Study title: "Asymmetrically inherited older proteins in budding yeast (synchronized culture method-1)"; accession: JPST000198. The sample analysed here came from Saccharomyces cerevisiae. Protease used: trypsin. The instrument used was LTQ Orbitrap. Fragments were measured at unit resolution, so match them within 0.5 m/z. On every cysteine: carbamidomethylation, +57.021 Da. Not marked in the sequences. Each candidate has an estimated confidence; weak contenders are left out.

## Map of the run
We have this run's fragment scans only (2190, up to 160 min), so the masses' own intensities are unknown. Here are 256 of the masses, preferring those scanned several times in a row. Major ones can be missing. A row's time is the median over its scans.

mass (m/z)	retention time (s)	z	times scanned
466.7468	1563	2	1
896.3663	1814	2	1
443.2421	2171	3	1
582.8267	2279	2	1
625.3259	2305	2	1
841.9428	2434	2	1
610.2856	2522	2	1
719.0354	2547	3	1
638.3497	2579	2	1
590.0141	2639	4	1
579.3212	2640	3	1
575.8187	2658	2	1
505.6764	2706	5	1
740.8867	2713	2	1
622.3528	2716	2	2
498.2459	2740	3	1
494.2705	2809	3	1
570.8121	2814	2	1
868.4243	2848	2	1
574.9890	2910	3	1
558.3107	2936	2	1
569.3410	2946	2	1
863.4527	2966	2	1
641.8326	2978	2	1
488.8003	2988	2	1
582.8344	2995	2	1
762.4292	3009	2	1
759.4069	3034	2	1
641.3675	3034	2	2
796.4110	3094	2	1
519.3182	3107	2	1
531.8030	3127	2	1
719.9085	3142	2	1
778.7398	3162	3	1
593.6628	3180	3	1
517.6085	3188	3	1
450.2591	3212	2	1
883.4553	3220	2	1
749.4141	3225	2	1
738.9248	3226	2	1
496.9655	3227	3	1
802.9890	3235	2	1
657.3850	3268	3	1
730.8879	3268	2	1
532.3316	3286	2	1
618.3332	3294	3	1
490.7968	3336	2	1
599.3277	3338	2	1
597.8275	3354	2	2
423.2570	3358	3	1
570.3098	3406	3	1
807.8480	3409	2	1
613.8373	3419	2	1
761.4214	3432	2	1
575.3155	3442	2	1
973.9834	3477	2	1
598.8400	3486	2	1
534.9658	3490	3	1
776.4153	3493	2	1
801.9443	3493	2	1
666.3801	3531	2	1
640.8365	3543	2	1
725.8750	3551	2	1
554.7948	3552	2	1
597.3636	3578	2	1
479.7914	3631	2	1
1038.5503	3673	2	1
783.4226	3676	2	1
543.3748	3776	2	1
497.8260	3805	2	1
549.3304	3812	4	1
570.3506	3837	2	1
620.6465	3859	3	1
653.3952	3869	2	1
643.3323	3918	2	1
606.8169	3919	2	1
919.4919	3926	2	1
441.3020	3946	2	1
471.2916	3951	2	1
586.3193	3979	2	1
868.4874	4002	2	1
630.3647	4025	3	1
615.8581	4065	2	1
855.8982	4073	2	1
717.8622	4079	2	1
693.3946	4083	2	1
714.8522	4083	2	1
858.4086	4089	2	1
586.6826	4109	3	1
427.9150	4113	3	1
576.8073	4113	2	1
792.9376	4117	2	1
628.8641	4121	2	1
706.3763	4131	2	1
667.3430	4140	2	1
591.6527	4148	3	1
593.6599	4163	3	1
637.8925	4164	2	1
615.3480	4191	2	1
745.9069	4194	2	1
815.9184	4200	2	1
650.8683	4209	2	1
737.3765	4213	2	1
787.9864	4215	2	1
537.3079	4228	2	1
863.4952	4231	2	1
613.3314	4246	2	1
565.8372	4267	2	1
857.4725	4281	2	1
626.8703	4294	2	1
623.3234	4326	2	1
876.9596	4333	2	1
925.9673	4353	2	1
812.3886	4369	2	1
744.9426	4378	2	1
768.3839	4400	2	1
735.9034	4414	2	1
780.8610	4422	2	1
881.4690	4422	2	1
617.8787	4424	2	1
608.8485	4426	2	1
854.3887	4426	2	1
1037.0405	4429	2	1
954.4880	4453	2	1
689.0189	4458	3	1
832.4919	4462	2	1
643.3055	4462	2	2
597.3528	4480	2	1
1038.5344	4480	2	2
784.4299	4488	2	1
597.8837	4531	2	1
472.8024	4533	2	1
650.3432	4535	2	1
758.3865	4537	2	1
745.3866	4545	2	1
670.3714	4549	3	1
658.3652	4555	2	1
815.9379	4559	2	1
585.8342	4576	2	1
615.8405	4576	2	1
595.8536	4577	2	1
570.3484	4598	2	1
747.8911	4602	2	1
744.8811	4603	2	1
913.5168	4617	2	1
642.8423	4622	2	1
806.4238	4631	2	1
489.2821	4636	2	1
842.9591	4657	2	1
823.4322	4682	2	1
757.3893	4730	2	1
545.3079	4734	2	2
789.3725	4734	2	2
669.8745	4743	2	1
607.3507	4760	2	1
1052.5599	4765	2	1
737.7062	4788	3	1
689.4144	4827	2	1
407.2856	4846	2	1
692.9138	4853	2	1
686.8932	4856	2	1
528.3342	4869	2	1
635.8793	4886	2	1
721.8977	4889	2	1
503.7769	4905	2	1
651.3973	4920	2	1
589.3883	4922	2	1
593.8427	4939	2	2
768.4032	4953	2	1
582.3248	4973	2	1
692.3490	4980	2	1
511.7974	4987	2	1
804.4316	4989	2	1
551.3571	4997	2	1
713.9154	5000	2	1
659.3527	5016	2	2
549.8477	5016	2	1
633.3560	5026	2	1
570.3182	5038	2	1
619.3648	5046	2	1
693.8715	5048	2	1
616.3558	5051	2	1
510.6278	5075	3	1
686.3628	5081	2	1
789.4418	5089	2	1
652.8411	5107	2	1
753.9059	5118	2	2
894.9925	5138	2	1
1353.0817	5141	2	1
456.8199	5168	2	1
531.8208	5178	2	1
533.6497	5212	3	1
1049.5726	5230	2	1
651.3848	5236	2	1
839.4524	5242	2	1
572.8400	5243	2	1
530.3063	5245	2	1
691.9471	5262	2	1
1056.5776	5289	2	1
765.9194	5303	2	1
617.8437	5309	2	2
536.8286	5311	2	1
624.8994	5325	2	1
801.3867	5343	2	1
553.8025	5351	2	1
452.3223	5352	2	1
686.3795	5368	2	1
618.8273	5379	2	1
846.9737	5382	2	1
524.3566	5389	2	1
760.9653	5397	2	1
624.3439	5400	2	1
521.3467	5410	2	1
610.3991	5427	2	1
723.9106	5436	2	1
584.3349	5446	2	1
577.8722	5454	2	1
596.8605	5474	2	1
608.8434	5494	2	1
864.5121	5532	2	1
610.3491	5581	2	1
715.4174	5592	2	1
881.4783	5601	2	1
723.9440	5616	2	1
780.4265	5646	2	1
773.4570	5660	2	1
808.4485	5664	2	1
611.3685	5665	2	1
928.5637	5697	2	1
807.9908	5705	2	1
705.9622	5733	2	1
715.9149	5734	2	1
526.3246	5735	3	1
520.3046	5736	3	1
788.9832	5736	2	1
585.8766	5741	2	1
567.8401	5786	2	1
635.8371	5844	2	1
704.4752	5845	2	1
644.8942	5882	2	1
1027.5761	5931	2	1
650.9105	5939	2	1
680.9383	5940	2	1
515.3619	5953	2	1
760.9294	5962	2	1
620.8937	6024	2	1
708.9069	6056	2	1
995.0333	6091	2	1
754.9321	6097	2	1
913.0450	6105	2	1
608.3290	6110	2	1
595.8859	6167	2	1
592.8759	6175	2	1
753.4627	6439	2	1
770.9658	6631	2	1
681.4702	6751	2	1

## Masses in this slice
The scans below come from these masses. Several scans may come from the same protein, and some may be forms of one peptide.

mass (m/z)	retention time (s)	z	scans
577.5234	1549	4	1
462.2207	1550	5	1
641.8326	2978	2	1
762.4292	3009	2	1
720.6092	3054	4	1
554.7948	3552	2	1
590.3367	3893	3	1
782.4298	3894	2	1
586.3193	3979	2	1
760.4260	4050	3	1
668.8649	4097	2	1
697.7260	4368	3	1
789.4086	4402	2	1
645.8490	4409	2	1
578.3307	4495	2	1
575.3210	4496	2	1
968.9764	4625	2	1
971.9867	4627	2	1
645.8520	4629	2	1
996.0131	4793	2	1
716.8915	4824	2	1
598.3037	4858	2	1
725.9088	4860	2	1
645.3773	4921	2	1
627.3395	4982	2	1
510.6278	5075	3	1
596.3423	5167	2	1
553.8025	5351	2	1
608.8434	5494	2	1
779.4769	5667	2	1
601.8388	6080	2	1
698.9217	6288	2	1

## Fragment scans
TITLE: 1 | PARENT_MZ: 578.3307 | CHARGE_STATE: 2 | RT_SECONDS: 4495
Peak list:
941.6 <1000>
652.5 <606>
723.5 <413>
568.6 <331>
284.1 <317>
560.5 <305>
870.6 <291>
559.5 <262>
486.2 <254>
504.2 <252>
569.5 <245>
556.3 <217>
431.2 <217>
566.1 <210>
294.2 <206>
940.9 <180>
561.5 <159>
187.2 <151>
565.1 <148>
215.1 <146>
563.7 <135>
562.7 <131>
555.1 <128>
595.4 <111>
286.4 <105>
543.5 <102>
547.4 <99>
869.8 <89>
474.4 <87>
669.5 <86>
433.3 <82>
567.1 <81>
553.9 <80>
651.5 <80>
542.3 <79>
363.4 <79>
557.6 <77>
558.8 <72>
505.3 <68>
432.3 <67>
Leading candidate: TIAFAGPMLTK[+6.0201]
Match confidence: 99%
Assigned peaks: a2+ at 187.2 | b2+ at 215.1 | b3+ at 286.4 | b4+ at 433.3 | b5-H2O+ at 486.2 | b5+ at 504.2 | b5+ isotope at 505.3 | b6-H2O+ at 543.5 | y5+ at 595.4 | y6+ at 652.5 | y7+ at 723.5 | y8+ at 870.6 | y9+ at 941.6

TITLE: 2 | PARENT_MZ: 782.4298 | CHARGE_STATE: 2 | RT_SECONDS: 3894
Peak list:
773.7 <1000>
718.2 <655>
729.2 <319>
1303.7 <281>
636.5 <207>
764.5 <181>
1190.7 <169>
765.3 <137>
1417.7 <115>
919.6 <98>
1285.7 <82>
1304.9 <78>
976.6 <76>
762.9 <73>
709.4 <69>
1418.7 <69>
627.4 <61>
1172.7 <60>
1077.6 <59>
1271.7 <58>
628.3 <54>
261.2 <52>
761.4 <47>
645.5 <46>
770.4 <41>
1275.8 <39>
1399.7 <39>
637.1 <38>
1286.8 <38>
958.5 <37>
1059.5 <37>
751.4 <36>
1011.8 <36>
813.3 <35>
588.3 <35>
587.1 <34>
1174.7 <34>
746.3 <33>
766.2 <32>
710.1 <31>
Leading candidate: EYPVRPAYTLLNK
Match confidence: 99%
Assigned peaks: y2+ at 261.2 | y5+ at 588.3 | b5-H2O+ at 627.4 | y11++ at 636.5 | b5+ at 645.5 | y12++ at 718.2 | y6+ at 751.4 | precursor-H2O++ at 773.7 | b7+ at 813.3 | y8+ at 919.6 | b8-H2O+ at 958.5 | b8+ at 976.6 | b9-H2O+ at 1059.5 | b9+ at 1077.6 | b10-H2O+ at 1172.7 | y10+ at 1174.7 | b10+ at 1190.7 | y11+ at 1271.7 | a11+ at 1275.8 | b11-H2O+ at 1285.7 | b11+ at 1303.7 | b11+ isotope at 1304.9 | b12-H2O+ at 1399.7 | b12+ at 1417.7 | b12+ isotope at 1418.7

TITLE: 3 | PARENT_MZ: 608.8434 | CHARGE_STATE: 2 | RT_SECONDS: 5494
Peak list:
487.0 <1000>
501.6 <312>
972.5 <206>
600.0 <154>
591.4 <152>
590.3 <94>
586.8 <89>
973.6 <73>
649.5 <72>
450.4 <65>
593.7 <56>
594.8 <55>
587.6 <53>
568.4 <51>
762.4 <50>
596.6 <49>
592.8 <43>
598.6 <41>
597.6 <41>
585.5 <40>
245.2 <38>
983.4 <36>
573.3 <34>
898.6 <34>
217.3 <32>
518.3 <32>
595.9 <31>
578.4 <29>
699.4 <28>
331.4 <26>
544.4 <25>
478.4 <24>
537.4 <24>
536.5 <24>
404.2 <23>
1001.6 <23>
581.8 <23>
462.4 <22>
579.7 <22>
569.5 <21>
Leading candidate: MLPLLMNGLSK
Match confidence: 99%
Assigned peaks: b2+ at 245.2 | y4+ at 404.2 | y9++ at 487.0 | y5+ at 518.3 | b5+ at 568.4 | b5+ isotope at 569.5 | precursor-H2O++ at 600.0 | b6+ at 699.4 | y7+ at 762.4 | y9+ at 972.5 | y9+ isotope at 973.6 | b9+ at 983.4

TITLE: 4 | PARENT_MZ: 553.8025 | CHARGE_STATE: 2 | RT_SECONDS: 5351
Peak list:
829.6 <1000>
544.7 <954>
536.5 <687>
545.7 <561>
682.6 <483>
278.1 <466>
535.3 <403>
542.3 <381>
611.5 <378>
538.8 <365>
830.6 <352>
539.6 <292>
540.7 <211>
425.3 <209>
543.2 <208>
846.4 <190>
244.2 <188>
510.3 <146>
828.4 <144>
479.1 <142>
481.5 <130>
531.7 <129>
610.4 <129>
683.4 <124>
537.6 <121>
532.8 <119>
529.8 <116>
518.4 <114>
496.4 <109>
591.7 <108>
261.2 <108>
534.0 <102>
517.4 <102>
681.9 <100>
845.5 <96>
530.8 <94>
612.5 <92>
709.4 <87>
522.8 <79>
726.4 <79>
Leading candidate: YNFATFLPK[+6.0201]
Match confidence: 98%
Assigned peaks: b2-NH3+ at 261.2 | b2+ at 278.1 | b3+ at 425.3 | b4+ at 496.4 | y4+ at 510.3 | precursor-H2O++ at 544.7 | y5+ at 611.5 | y5+ isotope at 612.5 | y6+ at 682.6 | y6+ isotope at 683.4 | b6-H2O+ at 726.4 | y7+ at 829.6 | y7+ isotope at 830.6

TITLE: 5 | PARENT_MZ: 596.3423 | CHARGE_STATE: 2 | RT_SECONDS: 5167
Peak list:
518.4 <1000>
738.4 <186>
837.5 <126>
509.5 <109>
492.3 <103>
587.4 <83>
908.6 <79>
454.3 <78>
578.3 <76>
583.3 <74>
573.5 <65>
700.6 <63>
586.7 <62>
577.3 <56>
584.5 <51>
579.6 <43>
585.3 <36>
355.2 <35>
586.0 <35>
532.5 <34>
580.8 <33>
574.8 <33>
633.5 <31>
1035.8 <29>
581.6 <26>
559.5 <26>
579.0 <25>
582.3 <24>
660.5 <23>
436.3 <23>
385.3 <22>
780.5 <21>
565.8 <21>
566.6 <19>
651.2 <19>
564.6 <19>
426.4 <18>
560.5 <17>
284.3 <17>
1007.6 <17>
Leading candidate: SPVAVFVPFTK
Match confidence: 99%
Assigned peaks: b4+ at 355.2 | b5-H2O+ at 436.3 | b5+ at 454.3 | y4+ at 492.3 | b6-H2O+ at 583.3 | precursor-H2O++ at 587.4 | b7+ at 700.6 | y6+ at 738.4 | b8-NH3+ at 780.5 | y7+ at 837.5 | y8+ at 908.6

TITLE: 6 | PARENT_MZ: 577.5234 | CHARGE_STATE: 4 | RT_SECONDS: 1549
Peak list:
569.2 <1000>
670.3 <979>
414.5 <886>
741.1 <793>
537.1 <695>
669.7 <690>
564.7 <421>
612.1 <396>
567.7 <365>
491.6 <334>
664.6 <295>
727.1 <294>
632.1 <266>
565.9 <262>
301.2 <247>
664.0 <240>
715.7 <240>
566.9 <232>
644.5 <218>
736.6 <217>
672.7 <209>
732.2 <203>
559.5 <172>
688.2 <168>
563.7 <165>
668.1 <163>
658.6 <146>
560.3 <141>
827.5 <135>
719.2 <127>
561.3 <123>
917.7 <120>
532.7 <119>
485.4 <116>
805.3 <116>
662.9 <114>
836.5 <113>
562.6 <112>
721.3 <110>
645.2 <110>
Leading candidate: YHNHFHHNQQHPQQPMVK
Match confidence: 99%
Assigned peaks: b2+ at 301.2 | y7++ at 414.5 | y12+++ at 491.6 | y13+++ at 537.1 | b14+++ at 612.1 | b15+++ at 644.5 | y11++ at 668.1 | y16+++ at 669.7 | b10++ at 672.7 | b16+++ at 688.2 | b17+++ at 721.3 | y12++ at 736.6 | b11++ at 741.1 | y13++ at 805.3 | y7+ at 827.5 | b6+ at 836.5 | b14++ at 917.7

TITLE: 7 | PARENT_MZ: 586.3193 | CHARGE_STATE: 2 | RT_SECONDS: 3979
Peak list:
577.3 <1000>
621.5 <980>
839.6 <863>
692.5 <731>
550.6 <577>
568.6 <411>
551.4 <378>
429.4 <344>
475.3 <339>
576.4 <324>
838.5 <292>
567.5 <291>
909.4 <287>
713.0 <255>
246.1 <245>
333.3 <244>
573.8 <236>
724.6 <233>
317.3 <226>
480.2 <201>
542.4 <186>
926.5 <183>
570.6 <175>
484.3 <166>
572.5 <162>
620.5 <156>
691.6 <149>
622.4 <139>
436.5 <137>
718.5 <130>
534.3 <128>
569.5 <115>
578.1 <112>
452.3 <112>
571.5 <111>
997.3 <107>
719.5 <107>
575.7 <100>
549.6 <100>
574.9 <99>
Leading candidate: FGQFAANLAAR[+6.0201]
Match confidence: 99%
Assigned peaks: b3+ at 333.3 | y4+ at 436.5 | a4+ at 452.3 | b4+ at 480.2 | y9++ at 484.3 | b5-NH3+ at 534.3 | y5+ at 550.6 | precursor-H2O++ at 577.3 | y6+ at 621.5 | y7+ at 692.5 | y8+ at 839.6

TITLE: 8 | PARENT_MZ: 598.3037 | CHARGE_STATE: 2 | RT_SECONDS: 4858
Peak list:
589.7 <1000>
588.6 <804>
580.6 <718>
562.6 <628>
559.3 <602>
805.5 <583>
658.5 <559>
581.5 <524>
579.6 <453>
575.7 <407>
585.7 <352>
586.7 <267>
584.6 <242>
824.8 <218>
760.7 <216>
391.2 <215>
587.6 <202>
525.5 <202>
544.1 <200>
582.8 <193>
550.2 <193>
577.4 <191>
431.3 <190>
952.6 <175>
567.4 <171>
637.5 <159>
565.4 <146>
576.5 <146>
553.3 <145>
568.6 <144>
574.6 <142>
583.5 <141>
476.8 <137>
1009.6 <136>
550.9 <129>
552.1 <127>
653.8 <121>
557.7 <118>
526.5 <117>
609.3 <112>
Leading candidate: WGFFVQQQR
Match confidence: 99%
Assigned peaks: b3+ at 391.2 | y3+ at 431.3 | y4+ at 559.3 | precursor-H2O++ at 589.7 | b5+ at 637.5 | y5+ at 658.5 | y6+ at 805.5 | y7+ at 952.6 | y8+ at 1009.6

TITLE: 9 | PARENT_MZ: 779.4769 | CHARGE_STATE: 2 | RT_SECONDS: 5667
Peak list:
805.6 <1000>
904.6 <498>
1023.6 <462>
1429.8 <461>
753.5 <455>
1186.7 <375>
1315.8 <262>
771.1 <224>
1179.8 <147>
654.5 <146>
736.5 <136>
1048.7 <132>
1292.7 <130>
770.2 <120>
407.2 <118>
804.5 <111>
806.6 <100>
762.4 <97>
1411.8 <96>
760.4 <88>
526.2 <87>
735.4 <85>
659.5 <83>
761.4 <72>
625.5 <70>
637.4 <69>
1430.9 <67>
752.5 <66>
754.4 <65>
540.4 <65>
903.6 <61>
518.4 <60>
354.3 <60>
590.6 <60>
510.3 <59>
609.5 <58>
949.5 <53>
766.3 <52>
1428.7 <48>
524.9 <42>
Leading candidate: K[+6.0201]NEYLVPVVMILK[+6.0201]
Match confidence: 99%
Assigned peaks: y4+ at 510.3 | b9++ at 524.9 | b10++ at 590.6 | y5+ at 609.5 | b5-NH3+ at 637.4 | b5+ at 654.5 | b6-H2O+ at 735.4 | b6-NH3+ at 736.5 | b6+ at 753.5 | b6+ isotope at 754.4 | y7+ at 805.6 | y7+ isotope at 806.6 | y8+ at 904.6 | b8+ at 949.5 | b9+ at 1048.7 | b10+ at 1179.8 | b11+ at 1292.7

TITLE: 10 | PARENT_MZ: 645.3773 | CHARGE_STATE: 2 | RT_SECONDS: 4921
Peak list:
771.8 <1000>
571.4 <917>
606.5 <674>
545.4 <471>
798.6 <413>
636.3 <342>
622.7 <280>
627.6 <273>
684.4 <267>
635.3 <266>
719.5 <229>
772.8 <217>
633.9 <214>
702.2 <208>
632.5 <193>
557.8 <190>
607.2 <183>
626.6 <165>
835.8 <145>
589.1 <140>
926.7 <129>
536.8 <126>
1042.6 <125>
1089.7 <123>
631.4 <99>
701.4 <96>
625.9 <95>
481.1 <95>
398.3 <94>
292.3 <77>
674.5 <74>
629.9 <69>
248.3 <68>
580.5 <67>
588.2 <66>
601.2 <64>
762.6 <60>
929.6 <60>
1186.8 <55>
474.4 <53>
Leading candidate: ISYQNIPLLTK
Match confidence: 99%
Assigned peaks: y2+ at 248.3 | y9++ at 545.4 | y5+ at 571.4 | b5-H2O+ at 588.2 | y10++ or b5-NH3+ at 589.1 | b5+ at 606.5 | precursor-H2O++ at 636.3 | y6+ at 684.4 | b6-H2O+ at 701.4 | b6+ at 719.5 | y7+ at 798.6 | y8+ at 926.7 | b8+ at 929.6 | b9+ at 1042.6 | y9+ at 1089.7

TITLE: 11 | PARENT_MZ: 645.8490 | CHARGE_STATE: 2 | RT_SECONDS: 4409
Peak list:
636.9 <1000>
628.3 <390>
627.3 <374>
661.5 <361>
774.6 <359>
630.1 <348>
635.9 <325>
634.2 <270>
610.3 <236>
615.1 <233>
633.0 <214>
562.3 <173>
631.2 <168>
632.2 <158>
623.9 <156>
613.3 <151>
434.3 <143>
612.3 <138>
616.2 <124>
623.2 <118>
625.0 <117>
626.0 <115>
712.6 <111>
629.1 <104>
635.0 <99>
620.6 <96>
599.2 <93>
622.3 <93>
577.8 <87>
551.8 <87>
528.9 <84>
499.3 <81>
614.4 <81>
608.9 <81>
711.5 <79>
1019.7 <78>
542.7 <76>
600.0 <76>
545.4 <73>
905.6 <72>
Leading candidate: LGTNMIVQGVMK
Match confidence: 99%
Assigned peaks: y4+ at 434.3 | b5-H2O+ at 499.3 | y5-NH3+ at 545.4 | y5+ at 562.3 | b6-NH3+ at 613.3 | b6-NH3+ isotope at 614.4 | precursor-H2O++ at 636.9 | y6+ at 661.5 | b7-H2O+ at 711.5 | y7+ at 774.6 | y8+ at 905.6 | y9+ at 1019.7

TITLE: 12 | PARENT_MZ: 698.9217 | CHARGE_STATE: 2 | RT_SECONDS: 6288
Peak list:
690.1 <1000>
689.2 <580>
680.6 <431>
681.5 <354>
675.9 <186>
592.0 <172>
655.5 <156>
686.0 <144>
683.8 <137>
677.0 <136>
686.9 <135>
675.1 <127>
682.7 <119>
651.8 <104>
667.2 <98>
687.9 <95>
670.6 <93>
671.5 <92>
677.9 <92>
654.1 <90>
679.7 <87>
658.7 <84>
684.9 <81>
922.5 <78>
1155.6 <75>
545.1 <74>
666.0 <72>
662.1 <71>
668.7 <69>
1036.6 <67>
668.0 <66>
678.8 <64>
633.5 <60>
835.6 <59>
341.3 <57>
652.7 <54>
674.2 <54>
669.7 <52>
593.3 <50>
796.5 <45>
Leading candidate: no reliable match

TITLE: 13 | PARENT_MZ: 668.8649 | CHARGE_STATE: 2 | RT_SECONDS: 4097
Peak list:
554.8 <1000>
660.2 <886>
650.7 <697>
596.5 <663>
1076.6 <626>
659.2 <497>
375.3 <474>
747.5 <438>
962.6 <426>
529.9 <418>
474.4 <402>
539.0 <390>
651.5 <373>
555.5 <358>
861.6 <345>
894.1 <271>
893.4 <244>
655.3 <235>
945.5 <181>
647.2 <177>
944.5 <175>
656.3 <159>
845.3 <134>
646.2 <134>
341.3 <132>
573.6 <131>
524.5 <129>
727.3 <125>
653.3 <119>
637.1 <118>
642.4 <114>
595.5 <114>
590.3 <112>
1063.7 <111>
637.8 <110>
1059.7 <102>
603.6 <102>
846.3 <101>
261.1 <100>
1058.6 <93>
Leading candidate: IFNTNSSVVSLR
Match confidence: 99%
Assigned peaks: b2+ at 261.1 | y3+ at 375.3 | y4+ at 474.4 | y10++ at 539.0 | y5+ at 573.6 | b5+ at 590.3 | y6-H2O+ at 642.4 | precursor-H2O++ at 660.2 | y7+ at 747.5 | y8+ at 861.6 | b9-H2O+ at 944.5 | y9+ at 962.6 | y10-H2O+ at 1058.6 | y10+ at 1076.6

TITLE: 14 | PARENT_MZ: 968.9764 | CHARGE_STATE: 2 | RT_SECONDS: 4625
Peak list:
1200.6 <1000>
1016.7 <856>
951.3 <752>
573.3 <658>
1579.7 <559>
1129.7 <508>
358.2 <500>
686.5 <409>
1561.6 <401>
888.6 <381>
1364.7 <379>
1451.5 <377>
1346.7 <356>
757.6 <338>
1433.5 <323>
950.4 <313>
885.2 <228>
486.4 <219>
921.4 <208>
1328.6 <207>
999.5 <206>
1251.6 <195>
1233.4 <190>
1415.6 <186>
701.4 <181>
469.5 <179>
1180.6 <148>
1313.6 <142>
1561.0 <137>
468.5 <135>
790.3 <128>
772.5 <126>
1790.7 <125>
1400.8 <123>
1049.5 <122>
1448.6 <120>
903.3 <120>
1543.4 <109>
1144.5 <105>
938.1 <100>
Leading candidate: TTSSCSIAIQMALSQPNK
Match confidence: 99%
Assigned peaks: y3+ at 358.2 | y4-H2O+ at 468.5 | y4+ at 486.4 | y5+ at 573.3 | y6+ at 686.5 | y7+ at 757.6 | b8-H2O+ at 790.3 | y8+ at 888.6 | b9-H2O+ at 903.3 | b9+ at 921.4 | y9-NH3+ at 999.5 | y9+ at 1016.7 | b10+ at 1049.5 | y10+ at 1129.7 | b11+ at 1180.6 | y11+ at 1200.6 | b12-H2O+ at 1233.4 | b12+ at 1251.6 | y12+ at 1313.6 | b13-H2O+ at 1346.7 | b13+ at 1364.7 | y13+ at 1400.8 | b14+ at 1451.5 | y14+ at 1561.0 | b15-H2O+ at 1561.6 | b15+ at 1579.7 | b17+ at 1790.7

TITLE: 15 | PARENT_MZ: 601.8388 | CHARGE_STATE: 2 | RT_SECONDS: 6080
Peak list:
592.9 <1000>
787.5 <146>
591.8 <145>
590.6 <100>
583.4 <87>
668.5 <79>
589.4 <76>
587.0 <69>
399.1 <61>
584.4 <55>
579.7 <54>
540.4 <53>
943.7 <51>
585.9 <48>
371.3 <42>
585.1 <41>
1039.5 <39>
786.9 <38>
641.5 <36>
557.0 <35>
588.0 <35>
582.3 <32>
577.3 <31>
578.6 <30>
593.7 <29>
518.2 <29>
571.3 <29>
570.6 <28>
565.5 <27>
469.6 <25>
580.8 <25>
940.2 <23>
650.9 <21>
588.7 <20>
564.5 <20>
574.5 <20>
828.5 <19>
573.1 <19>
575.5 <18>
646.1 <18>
Leading candidate: none found

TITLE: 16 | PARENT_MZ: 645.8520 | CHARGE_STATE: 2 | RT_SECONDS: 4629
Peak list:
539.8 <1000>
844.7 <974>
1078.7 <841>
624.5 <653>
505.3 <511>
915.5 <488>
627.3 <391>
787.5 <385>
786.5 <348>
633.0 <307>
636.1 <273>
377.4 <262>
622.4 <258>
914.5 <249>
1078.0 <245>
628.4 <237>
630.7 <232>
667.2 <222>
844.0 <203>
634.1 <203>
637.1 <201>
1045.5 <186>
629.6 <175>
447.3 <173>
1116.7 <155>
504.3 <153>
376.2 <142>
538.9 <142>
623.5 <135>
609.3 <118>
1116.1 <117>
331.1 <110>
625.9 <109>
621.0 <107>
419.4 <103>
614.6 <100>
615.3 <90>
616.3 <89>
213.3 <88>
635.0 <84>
Leading candidate: VIYAGYLQMAR[+6.0201]
Match confidence: 99%
Assigned peaks: b2+ at 213.3 | b3+ at 376.2 | a4+ at 419.4 | b4+ at 447.3 | b5+ at 504.3 | y9++ at 539.8 | y5+ at 624.5 | b6+ at 667.2 | y6+ at 787.5 | y7+ at 844.7 | y8+ at 915.5 | y9+ at 1078.7

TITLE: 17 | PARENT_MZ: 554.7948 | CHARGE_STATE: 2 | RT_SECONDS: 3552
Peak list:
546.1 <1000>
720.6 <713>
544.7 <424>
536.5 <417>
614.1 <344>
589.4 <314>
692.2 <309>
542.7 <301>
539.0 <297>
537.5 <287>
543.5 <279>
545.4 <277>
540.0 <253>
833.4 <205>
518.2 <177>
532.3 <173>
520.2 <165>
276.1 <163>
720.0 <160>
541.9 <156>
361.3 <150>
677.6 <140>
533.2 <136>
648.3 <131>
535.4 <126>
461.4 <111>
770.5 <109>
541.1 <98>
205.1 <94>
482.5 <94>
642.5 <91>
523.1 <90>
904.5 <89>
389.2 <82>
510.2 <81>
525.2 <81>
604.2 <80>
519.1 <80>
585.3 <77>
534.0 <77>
Leading candidate: FGAIMQSNLK
Match confidence: 99%
Assigned peaks: b2+ at 205.1 | b3+ at 276.1 | b4+ at 389.2 | y4+ at 461.4 | b5+ at 520.2 | precursor-H2O++ at 546.1 | y5+ at 589.4 | b6+ at 648.3 | y6+ at 720.6 | y7+ at 833.4 | y8+ at 904.5

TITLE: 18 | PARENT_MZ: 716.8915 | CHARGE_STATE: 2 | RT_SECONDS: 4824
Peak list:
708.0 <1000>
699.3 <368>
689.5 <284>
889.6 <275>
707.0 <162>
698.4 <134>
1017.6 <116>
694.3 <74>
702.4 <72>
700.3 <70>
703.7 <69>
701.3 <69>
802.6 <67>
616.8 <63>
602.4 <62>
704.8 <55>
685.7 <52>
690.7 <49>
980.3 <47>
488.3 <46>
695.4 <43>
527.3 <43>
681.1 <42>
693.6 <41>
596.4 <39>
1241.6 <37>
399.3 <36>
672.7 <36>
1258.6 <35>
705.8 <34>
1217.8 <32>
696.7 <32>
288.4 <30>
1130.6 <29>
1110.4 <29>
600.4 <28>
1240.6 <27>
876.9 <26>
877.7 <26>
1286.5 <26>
Leading candidate: QSSLQSLSNSLIR
Match confidence: 99%
Assigned peaks: y2+ at 288.4 | b4-NH3+ at 399.3 | y4+ at 488.3 | b5-NH3+ at 527.3 | y5+ at 602.4 | y6+ at 689.5 | precursor-H2O++ at 708.0 | y7+ at 802.6 | y8+ at 889.6 | y9+ at 1017.6 | y10+ at 1130.6 | y11+ at 1217.8 | b12+ at 1258.6

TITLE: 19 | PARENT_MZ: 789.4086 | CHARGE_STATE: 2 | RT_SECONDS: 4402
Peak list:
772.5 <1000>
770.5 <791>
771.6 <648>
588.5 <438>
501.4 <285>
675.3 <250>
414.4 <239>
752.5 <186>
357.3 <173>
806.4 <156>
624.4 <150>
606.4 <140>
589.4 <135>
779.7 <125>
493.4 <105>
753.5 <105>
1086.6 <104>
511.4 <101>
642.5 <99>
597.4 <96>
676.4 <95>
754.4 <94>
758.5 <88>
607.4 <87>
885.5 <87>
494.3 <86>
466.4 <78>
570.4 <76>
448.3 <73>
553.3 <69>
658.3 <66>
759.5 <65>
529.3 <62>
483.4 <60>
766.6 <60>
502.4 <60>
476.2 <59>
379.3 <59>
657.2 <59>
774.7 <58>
Leading candidate: LSQYSNIPICNLR
Match confidence: 90%
Assigned peaks: y5-NH3+ at 658.3 | y5+ at 675.3 | y5+ isotope at 676.4 | y6+ at 772.5 | b7+ at 806.4 | y7+ or b8-H2O+ at 885.5 | y9+ at 1086.6

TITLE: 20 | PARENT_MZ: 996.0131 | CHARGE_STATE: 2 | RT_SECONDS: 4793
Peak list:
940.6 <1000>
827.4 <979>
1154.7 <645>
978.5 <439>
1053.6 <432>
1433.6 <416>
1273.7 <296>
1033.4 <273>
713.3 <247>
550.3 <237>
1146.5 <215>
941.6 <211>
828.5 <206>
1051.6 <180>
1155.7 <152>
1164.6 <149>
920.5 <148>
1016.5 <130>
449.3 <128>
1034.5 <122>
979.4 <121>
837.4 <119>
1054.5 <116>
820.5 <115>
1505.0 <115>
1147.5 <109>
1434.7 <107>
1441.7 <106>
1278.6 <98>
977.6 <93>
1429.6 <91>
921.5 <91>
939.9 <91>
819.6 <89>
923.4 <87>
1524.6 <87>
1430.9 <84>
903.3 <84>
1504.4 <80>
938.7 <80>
Leading candidate: ITASNACLTIINYTSNTK[+6.0201]
Match confidence: 45%
Assigned peaks: y11+ at 1273.7 | y12+ at 1433.6 | y12+ isotope at 1434.7 | y13+ at 1505.0

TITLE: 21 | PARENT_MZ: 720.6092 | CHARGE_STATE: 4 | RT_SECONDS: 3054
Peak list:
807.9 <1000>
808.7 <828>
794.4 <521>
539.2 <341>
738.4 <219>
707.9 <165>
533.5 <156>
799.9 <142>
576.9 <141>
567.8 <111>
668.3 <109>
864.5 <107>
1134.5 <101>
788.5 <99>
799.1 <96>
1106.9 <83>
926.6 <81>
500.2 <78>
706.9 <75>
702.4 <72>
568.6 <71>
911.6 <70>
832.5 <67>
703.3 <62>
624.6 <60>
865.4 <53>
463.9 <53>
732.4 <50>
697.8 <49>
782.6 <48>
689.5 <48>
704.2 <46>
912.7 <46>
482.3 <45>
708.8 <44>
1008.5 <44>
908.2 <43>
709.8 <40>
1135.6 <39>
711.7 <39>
Leading candidate: SPNSNPAPVSNSIPGNHAVIPNHTNTSR
Match confidence: 90%
Assigned peaks: y8++ at 463.9 | b5-H2O+ at 482.3 | b5+ at 500.2 | y15+++ at 539.2 | y16+++ or b12++ at 576.9 | b7+ at 668.3 | y21+++ at 738.4 | y23+++ at 794.4 | y15-H2O++ at 799.1 | y15++ at 807.9 | b9+ or y16++ at 864.5 | y17++ at 908.2 | y8+ at 926.6 | y19++ at 1008.5 | y21++ at 1106.9 | b12-H2O+ at 1134.5

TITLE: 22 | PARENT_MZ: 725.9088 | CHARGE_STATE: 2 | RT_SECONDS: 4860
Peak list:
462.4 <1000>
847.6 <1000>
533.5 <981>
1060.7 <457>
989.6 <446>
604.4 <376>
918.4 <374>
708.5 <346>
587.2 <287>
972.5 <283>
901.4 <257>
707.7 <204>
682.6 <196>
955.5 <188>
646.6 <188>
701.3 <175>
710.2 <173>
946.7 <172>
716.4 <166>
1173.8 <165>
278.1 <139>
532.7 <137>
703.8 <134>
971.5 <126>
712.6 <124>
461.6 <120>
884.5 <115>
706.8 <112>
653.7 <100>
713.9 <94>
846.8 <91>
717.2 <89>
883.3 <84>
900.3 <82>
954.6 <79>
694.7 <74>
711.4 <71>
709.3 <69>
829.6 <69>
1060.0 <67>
Leading candidate: YNINVNSIAPLAR[+6.0201]
Match confidence: 99%
Assigned peaks: b2+ at 278.1 | y4+ at 462.4 | y5+ at 533.5 | b5-NH3+ or y11++ at 587.2 | b5+ at 604.4 | y6+ at 646.6 | b6-NH3+ at 701.3 | y8-H2O+ at 829.6 | y8+ at 847.6 | b8+ at 918.4 | y9+ at 946.7 | b9-H2O+ at 971.5 | b9-NH3+ at 972.5 | b9+ at 989.6 | y10+ at 1060.7 | y11+ at 1173.8

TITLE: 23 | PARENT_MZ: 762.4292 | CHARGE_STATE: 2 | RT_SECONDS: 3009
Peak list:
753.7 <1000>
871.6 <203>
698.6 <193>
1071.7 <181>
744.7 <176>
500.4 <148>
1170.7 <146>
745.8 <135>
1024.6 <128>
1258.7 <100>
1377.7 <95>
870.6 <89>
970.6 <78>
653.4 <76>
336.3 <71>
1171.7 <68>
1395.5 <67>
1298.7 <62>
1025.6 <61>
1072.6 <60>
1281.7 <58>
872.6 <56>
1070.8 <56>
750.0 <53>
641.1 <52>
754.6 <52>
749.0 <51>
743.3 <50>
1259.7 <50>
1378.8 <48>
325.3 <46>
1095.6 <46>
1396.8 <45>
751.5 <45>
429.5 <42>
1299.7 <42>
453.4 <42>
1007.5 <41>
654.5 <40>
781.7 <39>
Leading candidate: IGGVNNPEQNKIIK
Match confidence: 60%
Assigned peaks: y6+ at 743.3 | precursor-H2O++ at 753.7 | b13+ at 1377.7 | b13+ isotope at 1378.8

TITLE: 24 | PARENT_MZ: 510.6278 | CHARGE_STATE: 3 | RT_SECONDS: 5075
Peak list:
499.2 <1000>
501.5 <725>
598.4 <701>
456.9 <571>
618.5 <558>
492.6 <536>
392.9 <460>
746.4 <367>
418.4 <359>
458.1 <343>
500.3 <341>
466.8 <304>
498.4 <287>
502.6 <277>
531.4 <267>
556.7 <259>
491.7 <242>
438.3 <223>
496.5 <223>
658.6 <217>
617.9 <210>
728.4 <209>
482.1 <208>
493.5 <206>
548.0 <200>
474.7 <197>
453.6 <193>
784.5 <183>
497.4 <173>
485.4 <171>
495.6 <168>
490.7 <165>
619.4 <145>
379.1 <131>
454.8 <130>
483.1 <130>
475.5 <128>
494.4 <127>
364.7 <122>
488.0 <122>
Leading candidate: KNLEIWQSLGTLK
Match confidence: 99%
Assigned peaks: b6++ at 392.9 | y4+ at 418.4 | b7++ at 456.9 | y8++ at 466.8 | b4+ at 485.4 | y5+ at 531.4 | b9-H2O++ at 548.0 | b5+ at 598.4 | y6+ at 618.5 | y6+ isotope at 619.4 | y7+ at 746.4 | b6+ at 784.5

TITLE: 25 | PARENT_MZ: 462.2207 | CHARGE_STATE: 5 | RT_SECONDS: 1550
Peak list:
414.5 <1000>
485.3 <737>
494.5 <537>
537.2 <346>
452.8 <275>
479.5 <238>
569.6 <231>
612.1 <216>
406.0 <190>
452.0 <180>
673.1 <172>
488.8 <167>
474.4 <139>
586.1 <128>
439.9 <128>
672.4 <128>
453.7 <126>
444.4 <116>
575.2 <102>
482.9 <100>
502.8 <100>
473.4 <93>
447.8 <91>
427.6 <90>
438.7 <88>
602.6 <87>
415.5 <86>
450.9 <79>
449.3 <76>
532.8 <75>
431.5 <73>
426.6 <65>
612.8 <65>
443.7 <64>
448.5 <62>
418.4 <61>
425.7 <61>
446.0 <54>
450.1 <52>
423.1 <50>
The same neutral mass as scan 6, at another charge and at about the same time. Shared peaks include that scan's b10++, y7++ and y13+++.
Leading candidate: YHNHFHHNQQHPQQPMVK
Match confidence: 99%
Assigned peaks: y7++ at 414.5 | y4+ at 474.4 | b11+++ at 494.5 | y13+++ at 537.2 | b10++ at 672.4

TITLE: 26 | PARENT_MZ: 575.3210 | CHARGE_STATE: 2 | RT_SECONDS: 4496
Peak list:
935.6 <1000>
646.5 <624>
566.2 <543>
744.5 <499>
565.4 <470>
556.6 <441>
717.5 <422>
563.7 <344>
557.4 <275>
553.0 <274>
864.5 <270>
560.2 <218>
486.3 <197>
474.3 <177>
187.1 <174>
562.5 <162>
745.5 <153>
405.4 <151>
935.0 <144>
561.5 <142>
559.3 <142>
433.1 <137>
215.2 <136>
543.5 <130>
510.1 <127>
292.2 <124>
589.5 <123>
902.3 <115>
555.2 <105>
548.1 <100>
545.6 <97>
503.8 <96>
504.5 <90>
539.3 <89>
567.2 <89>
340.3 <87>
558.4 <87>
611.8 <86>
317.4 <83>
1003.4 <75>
Relative to scan 1, this peptide measures about 6.02 Da lighter. Recurring here: scan 1's b2+ and b5+. Moved by the same mass: that scan's y5+ to 589.5, y6+ to 646.5, y7+ to 717.5, y8+ to 864.5, y9+ to 935.6.
Leading candidate: TIAFAGPMLTK
Match confidence: 99%
Assigned peaks: a2+ at 187.1 | b2+ at 215.2 | a4+ at 405.4 | b4+ or y8++ at 433.1 | y4-H2O+ at 474.3 | b5-H2O+ at 486.3 | b5+ at 504.5 | b6-H2O+ at 543.5 | b6+ at 561.5 | precursor-H2O++ at 566.2 | y5+ at 589.5 | y6+ at 646.5 | y7+ at 717.5 | y8+ at 864.5 | b9+ at 902.3 | y9+ at 935.6 | b10+ at 1003.4

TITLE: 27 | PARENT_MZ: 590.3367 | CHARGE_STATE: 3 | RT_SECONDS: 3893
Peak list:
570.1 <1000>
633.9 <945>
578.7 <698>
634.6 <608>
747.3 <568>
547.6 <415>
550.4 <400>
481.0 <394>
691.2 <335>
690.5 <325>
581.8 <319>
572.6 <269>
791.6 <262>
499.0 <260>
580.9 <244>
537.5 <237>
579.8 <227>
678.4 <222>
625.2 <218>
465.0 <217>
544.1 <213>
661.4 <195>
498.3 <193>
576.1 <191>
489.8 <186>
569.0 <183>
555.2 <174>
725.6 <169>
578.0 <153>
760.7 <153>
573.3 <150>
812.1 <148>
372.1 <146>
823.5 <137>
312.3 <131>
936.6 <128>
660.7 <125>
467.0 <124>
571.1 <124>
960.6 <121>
Leading candidate: EFLIKPLHLQGSTASK
Match confidence: 99%
Assigned peaks: y9++ at 465.0 | b8-H2O++ at 481.0 | b8++ at 489.8 | b9-H2O++ at 537.5 | y15+++ at 547.6 | y6+ at 550.4 | y11++ at 570.1 | y12++ at 633.9 | y7-NH3+ at 661.4 | y7+ at 678.4 | y13++ at 690.5 | y14++ at 747.3 | y8+ at 791.6

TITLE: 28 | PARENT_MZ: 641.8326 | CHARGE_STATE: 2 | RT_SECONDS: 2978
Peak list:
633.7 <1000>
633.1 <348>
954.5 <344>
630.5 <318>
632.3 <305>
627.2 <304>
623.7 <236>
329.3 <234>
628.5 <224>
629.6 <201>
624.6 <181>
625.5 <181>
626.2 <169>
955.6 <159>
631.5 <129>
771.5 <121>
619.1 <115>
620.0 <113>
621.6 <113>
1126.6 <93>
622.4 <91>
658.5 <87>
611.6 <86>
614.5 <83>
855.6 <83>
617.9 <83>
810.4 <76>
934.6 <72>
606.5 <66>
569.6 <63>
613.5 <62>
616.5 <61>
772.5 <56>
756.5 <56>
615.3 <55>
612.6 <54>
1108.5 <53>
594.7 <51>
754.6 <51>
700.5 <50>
Leading candidate: RGDVVMIYSSR
Match confidence: 99%
Assigned peaks: b3+ at 329.3 | y5+ at 625.5 | precursor-H2O++ at 633.1 | b6+ at 658.5 | b7-NH3+ at 754.6 | y6+ at 756.5 | b7+ at 771.5 | b7+ isotope at 772.5 | y7+ at 855.6 | b8+ at 934.6 | y8+ at 954.5 | y8+ isotope at 955.6 | y10+ at 1126.6

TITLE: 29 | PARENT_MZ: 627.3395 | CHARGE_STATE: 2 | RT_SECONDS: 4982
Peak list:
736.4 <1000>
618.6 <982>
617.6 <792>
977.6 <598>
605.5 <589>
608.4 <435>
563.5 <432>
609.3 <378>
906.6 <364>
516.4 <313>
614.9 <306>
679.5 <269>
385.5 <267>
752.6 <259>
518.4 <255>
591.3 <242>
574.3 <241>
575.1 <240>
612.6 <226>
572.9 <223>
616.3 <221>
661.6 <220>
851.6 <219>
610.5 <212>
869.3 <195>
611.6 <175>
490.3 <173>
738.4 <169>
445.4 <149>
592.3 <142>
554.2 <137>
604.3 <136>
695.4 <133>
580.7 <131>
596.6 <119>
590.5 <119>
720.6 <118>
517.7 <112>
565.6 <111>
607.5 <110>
Leading candidate: LYAGLGYMPIR
Match confidence: 99%
Assigned peaks: y4+ at 516.4 | b5+ at 518.4 | precursor-H2O++ at 618.6 | y5+ at 679.5 | y6+ at 736.4 | b7+ at 738.4 | b8-H2O+ at 851.6 | y8+ at 906.6 | y9+ at 977.6

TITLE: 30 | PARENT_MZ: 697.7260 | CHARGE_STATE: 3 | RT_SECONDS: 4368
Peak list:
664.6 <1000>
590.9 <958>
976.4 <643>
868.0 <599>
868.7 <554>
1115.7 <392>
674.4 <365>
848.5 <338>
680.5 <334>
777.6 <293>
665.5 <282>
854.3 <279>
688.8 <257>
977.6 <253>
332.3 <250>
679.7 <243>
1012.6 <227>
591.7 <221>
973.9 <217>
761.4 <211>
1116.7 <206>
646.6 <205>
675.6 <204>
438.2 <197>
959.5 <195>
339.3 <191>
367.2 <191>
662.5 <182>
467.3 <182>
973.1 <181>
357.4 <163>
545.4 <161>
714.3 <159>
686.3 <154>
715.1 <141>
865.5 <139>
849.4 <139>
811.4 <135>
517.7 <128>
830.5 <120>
Leading candidate: RQMEESSKPLQIPPLPLK
Match confidence: 99%
Assigned peaks: y3-H2O+ at 339.3 | y3+ at 357.4 | b4+ at 545.4 | y6+ at 664.6 | y6+ isotope at 665.5 | b5+ at 674.4 | b12++ at 714.3 | b6+ at 761.4 | y7+ at 777.6 | b14++ at 811.4 | b7-H2O+ at 830.5 | b7+ at 848.5 | b7+ isotope at 849.4 | b15++ at 868.0 | b17++ at 973.1 | b8+ at 976.4 | b8+ isotope at 977.6 | y10+ at 1115.7 | y10+ isotope at 1116.7

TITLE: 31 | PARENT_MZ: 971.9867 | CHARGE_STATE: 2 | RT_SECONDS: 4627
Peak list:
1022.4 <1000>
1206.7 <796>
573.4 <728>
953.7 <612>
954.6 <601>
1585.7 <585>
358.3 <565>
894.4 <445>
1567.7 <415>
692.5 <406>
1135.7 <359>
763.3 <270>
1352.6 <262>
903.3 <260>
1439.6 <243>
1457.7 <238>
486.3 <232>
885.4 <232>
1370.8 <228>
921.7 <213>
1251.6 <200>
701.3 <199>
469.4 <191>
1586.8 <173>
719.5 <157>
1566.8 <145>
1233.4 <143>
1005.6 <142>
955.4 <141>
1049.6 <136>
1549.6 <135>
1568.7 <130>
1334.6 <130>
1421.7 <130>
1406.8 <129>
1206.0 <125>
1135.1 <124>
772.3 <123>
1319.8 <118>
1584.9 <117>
Relative to scan 14, this peptide measures about 6.02 Da heavier. Recurring here: scan 14's b10+ and b12+. Moved by the same mass: scan 14's y6+ to 692.5, y7+ to 763.3, y8+ to 894.4, y9+ to 1022.4, y10+ to 1135.7.
Leading candidate: TTSSCSIAIQMALSQPNK[+6.0201]
Match confidence: 99%
Assigned peaks: y6+ at 692.5 | y7+ at 763.3 | y8+ at 894.4 | b9-H2O+ at 903.3 | y17++ or b9+ at 921.7 | y9-NH3+ at 1005.6 | y9+ at 1022.4 | b10+ at 1049.6 | y10+ at 1135.7 | y11+ at 1206.7 | b12-H2O+ at 1233.4 | b12+ at 1251.6 | y12+ at 1319.8 | y13+ at 1406.8 | y14+ at 1566.8

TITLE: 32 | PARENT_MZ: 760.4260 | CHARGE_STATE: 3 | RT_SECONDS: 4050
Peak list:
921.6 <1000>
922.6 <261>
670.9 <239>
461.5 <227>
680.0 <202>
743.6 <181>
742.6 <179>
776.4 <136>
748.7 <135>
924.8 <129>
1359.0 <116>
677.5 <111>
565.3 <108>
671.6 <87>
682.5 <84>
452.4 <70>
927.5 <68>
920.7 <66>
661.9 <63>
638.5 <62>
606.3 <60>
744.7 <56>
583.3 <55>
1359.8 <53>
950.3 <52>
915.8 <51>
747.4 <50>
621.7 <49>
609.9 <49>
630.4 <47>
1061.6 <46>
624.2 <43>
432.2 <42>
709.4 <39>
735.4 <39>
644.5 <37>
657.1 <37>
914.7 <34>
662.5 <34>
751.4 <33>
Leading candidate: VASSSPLK[+6.0201]PTSPTVPDASVASLR[+6.0201]
Match confidence: 90%
Assigned peaks: b5+ at 432.2 | y4+ at 452.4 | y9++ at 461.5 | y12++ at 609.9 | b13++ at 630.4 | y6+ at 638.5 | y13-H2O++ at 644.5 | b14-H2O++ at 670.9 | b14++ at 680.0 | y7+ at 709.4 | y15-H2O++ at 743.6 | b8+ at 776.4 | b19++ at 914.7 | y9+ at 921.6 | y9+ isotope at 922.6 | y18++ at 924.8 | b20++ at 950.3 | b11+ at 1061.6 | b14+ at 1359.0 | b14+ isotope at 1359.8

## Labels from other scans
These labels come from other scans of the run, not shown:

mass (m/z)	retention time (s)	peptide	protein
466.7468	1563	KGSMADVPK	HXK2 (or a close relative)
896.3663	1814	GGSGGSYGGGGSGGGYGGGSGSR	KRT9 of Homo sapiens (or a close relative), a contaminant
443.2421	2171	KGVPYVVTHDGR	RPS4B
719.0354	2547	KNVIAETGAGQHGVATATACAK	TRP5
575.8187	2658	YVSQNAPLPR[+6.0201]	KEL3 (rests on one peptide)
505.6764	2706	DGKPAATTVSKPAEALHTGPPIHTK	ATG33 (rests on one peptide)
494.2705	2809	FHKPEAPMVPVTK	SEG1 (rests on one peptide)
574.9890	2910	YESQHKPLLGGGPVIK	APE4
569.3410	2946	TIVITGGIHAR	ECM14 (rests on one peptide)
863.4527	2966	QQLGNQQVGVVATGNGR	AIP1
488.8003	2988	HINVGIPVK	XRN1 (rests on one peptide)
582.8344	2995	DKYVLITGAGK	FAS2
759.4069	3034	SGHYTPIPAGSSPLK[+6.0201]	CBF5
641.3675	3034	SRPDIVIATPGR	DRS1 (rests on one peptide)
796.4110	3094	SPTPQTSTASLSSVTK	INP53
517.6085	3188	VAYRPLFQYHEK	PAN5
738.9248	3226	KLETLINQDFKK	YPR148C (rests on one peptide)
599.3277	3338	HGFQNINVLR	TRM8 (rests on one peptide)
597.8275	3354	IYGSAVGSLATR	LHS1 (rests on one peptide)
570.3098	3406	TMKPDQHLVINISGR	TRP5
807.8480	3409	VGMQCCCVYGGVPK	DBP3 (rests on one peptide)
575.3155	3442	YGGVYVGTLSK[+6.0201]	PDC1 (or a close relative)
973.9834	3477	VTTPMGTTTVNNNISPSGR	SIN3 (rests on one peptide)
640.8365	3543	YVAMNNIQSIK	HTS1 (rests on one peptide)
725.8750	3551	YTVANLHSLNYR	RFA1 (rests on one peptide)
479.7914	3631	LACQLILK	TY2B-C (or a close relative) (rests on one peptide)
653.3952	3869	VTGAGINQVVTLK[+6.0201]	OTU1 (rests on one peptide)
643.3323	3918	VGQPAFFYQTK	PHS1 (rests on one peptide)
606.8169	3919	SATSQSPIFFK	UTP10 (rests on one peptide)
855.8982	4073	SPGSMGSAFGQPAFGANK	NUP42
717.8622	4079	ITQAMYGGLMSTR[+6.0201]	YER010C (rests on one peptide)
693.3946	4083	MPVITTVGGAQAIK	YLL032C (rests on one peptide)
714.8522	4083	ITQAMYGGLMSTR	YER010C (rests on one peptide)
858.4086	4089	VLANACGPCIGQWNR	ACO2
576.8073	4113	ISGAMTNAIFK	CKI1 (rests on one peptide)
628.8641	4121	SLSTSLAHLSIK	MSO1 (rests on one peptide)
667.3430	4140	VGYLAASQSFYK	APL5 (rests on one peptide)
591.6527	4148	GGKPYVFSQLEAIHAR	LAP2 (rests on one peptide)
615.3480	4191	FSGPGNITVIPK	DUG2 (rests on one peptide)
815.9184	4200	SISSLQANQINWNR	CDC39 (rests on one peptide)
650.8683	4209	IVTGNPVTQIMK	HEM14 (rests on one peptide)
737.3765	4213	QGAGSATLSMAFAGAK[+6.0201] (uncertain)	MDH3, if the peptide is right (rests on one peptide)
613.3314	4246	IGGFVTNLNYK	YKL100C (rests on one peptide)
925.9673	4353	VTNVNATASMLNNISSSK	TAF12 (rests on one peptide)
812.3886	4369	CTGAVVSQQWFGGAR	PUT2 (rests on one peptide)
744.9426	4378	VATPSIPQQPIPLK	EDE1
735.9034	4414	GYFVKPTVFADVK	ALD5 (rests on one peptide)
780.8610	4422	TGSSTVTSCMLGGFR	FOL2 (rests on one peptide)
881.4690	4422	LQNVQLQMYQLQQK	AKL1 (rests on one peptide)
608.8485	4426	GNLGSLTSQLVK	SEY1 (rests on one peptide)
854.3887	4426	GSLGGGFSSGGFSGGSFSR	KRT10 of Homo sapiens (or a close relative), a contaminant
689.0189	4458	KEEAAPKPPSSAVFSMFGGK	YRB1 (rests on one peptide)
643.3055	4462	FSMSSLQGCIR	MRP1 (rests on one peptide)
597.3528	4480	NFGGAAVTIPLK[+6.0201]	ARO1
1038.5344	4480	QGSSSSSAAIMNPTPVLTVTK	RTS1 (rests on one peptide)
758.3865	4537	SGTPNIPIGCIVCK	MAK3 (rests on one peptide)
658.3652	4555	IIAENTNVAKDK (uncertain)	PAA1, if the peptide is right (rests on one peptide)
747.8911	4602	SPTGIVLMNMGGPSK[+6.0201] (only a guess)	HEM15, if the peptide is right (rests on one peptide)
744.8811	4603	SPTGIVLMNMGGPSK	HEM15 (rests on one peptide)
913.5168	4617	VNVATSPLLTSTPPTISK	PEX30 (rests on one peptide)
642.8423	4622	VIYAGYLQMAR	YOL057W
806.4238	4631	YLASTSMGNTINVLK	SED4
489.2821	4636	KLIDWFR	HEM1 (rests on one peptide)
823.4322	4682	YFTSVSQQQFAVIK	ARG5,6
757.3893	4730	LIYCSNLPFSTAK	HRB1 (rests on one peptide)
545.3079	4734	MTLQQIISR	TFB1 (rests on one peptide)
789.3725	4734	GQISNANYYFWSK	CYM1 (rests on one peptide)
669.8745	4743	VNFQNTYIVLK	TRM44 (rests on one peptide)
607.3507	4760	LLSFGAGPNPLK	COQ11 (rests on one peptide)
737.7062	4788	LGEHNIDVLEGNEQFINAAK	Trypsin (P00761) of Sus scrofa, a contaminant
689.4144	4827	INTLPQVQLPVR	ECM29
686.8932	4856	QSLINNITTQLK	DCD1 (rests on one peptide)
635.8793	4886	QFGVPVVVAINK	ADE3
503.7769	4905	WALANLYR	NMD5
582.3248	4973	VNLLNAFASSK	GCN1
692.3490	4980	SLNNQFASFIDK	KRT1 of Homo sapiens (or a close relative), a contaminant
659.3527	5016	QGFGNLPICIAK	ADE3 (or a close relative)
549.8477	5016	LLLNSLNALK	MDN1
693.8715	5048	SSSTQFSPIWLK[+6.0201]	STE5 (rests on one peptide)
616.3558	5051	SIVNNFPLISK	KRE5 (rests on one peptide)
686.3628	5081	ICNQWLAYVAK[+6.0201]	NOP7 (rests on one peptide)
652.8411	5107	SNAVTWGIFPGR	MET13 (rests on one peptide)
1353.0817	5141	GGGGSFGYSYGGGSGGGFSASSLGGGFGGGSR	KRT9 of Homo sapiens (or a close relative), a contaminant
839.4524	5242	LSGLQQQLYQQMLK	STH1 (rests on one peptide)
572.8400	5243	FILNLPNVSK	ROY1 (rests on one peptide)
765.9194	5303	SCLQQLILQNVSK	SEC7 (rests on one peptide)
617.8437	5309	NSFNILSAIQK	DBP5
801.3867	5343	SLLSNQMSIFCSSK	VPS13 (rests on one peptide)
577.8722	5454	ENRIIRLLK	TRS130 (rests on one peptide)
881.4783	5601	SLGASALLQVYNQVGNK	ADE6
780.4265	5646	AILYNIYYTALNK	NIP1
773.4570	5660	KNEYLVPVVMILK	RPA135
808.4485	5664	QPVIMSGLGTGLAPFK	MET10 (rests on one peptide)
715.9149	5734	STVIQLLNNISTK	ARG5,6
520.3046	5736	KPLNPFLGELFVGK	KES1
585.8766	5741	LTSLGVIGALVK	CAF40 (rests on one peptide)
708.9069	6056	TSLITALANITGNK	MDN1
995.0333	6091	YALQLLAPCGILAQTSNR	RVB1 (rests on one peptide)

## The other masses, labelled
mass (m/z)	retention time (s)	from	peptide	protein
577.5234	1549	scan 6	YHNHFHHNQQHPQQPMVK	SRO9
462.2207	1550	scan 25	YHNHFHHNQQHPQQPMVK	SRO9
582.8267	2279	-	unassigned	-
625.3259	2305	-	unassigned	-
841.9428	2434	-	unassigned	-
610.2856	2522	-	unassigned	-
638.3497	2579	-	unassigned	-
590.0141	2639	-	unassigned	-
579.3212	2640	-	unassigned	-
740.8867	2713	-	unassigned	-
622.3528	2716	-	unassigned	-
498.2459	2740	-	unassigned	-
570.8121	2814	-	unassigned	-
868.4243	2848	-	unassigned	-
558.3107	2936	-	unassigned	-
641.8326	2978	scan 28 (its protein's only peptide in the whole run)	RGDVVMIYSSR	LYS2 (rests on one peptide)
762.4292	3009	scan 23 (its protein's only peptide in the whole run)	IGGVNNPEQNKIIK (uncertain)	MDM1, if the peptide is right (rests on one peptide)
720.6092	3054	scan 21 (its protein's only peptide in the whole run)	SPNSNPAPVSNSIPGNHAVIPNHTNTSR	SIS2 (rests on one peptide)
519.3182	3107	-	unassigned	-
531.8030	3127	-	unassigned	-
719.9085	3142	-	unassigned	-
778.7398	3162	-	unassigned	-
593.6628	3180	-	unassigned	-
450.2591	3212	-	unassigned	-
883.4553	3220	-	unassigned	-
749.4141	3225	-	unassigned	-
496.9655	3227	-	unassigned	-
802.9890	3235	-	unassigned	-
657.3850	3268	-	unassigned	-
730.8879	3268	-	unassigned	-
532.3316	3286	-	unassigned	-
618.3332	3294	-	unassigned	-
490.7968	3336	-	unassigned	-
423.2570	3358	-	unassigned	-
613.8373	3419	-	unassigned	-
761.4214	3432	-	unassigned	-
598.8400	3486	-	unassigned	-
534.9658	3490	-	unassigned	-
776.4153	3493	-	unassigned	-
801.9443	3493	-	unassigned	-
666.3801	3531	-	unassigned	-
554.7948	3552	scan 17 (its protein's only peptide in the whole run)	FGAIMQSNLK	PPM1 (rests on one peptide)
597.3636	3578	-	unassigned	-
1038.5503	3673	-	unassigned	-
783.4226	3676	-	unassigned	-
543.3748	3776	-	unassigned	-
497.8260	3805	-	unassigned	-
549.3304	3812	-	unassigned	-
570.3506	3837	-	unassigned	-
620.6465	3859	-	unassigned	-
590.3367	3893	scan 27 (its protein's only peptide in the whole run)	EFLIKPLHLQGSTASK	PET10 (rests on one peptide)
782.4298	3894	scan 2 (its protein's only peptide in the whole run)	EYPVRPAYTLLNK	YKT6 (rests on one peptide)
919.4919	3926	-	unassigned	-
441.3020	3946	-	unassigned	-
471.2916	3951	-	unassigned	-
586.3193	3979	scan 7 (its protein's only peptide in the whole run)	FGQFAANLAAR[+6.0201]	AAP1 (rests on one peptide)
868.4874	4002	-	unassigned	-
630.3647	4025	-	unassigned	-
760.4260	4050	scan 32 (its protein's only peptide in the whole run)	VASSSPLK[+6.0201]PTSPTVPDASVASLR[+6.0201]	FUN30 (rests on one peptide)
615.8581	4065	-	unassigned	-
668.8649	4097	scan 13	IFNTNSSVVSLR	NUP133
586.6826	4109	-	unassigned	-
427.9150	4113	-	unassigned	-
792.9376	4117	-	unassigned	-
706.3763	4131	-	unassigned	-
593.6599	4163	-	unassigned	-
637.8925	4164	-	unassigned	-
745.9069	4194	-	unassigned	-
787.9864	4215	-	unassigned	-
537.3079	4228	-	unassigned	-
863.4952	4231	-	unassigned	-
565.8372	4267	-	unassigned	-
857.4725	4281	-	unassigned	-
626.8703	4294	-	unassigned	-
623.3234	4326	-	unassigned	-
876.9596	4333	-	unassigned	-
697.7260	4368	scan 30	RQMEESSKPLQIPPLPLK	ADE3
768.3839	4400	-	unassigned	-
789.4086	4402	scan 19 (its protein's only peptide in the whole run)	LSQYSNIPICNLR	POL2 (rests on one peptide)
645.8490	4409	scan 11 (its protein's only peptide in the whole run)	LGTNMIVQGVMK	YBP1 (rests on one peptide)
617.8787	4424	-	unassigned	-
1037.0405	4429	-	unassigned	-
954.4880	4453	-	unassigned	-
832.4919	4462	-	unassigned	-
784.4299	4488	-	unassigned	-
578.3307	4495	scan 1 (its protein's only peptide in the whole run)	TIAFAGPMLTK[+6.0201]	DBP8 (rests on one peptide)
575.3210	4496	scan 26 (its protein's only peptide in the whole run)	TIAFAGPMLTK	DBP8 (rests on one peptide)
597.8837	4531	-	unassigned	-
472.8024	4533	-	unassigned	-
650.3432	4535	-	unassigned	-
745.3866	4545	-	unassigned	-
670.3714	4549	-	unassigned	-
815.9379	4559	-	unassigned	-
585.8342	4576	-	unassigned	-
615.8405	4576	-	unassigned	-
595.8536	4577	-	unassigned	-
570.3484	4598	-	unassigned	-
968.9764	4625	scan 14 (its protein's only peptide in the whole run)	TTSSCSIAIQMALSQPNK	GET3 (rests on one peptide)
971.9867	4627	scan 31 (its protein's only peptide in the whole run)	TTSSCSIAIQMALSQPNK[+6.0201]	GET3 (rests on one peptide)
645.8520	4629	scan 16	VIYAGYLQMAR[+6.0201]	YOL057W
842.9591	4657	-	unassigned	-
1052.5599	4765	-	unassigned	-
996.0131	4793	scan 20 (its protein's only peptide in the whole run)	ITASNACLTIINYTSNTK[+6.0201] (only a guess)	STE18, if the peptide is right (rests on one peptide)
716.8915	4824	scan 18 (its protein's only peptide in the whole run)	QSSLQSLSNSLIR	RAD50 (rests on one peptide)
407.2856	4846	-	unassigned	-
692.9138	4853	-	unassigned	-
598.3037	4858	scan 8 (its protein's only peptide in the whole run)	WGFFVQQQR	GIP3 (rests on one peptide)
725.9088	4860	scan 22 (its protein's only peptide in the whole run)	YNINVNSIAPLAR[+6.0201]	FOX2 (rests on one peptide)
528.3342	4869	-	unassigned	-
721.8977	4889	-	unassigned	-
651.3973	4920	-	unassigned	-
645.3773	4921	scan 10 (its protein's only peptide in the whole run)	ISYQNIPLLTK	NMD2 (rests on one peptide)
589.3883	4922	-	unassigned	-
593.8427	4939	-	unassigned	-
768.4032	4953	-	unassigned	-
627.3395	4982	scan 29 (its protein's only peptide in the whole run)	LYAGLGYMPIR	BLM10 (rests on one peptide)
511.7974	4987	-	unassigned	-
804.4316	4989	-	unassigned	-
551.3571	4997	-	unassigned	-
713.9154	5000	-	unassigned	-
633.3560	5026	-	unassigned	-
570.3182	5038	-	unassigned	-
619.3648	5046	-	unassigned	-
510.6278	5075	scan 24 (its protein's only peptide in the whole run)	KNLEIWQSLGTLK	NOB1 (rests on one peptide)
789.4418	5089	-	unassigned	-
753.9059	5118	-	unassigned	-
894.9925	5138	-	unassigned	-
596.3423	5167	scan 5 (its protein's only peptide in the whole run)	SPVAVFVPFTK	ARP6 (rests on one peptide)
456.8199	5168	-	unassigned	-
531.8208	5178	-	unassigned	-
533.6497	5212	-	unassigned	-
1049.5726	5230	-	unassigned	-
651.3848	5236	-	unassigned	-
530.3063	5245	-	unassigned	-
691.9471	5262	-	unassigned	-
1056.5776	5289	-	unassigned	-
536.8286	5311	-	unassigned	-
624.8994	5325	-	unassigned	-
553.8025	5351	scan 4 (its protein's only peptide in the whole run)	YNFATFLPK[+6.0201]	DRS2 (rests on one peptide)
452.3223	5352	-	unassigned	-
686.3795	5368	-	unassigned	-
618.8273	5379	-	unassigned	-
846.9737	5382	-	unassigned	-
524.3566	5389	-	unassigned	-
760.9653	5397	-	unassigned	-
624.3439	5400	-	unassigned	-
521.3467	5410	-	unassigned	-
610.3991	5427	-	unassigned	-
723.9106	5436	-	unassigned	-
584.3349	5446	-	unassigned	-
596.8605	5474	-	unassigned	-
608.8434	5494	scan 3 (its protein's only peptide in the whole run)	MLPLLMNGLSK	SFB2 (rests on one peptide)
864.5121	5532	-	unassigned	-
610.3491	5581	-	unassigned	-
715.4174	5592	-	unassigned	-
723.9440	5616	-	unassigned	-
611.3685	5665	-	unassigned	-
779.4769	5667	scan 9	K[+6.0201]NEYLVPVVMILK[+6.0201]	RPA135
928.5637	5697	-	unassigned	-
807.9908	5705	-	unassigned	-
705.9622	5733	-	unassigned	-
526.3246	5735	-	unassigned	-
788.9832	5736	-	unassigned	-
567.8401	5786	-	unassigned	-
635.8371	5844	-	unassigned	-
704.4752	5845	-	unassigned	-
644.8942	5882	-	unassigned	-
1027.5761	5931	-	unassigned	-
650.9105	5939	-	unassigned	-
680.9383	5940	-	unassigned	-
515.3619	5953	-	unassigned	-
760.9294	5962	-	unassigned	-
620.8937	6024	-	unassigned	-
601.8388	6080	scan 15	unassigned	-
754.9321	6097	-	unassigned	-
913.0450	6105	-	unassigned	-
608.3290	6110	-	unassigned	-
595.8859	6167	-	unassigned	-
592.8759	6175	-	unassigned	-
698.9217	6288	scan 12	unassigned	-
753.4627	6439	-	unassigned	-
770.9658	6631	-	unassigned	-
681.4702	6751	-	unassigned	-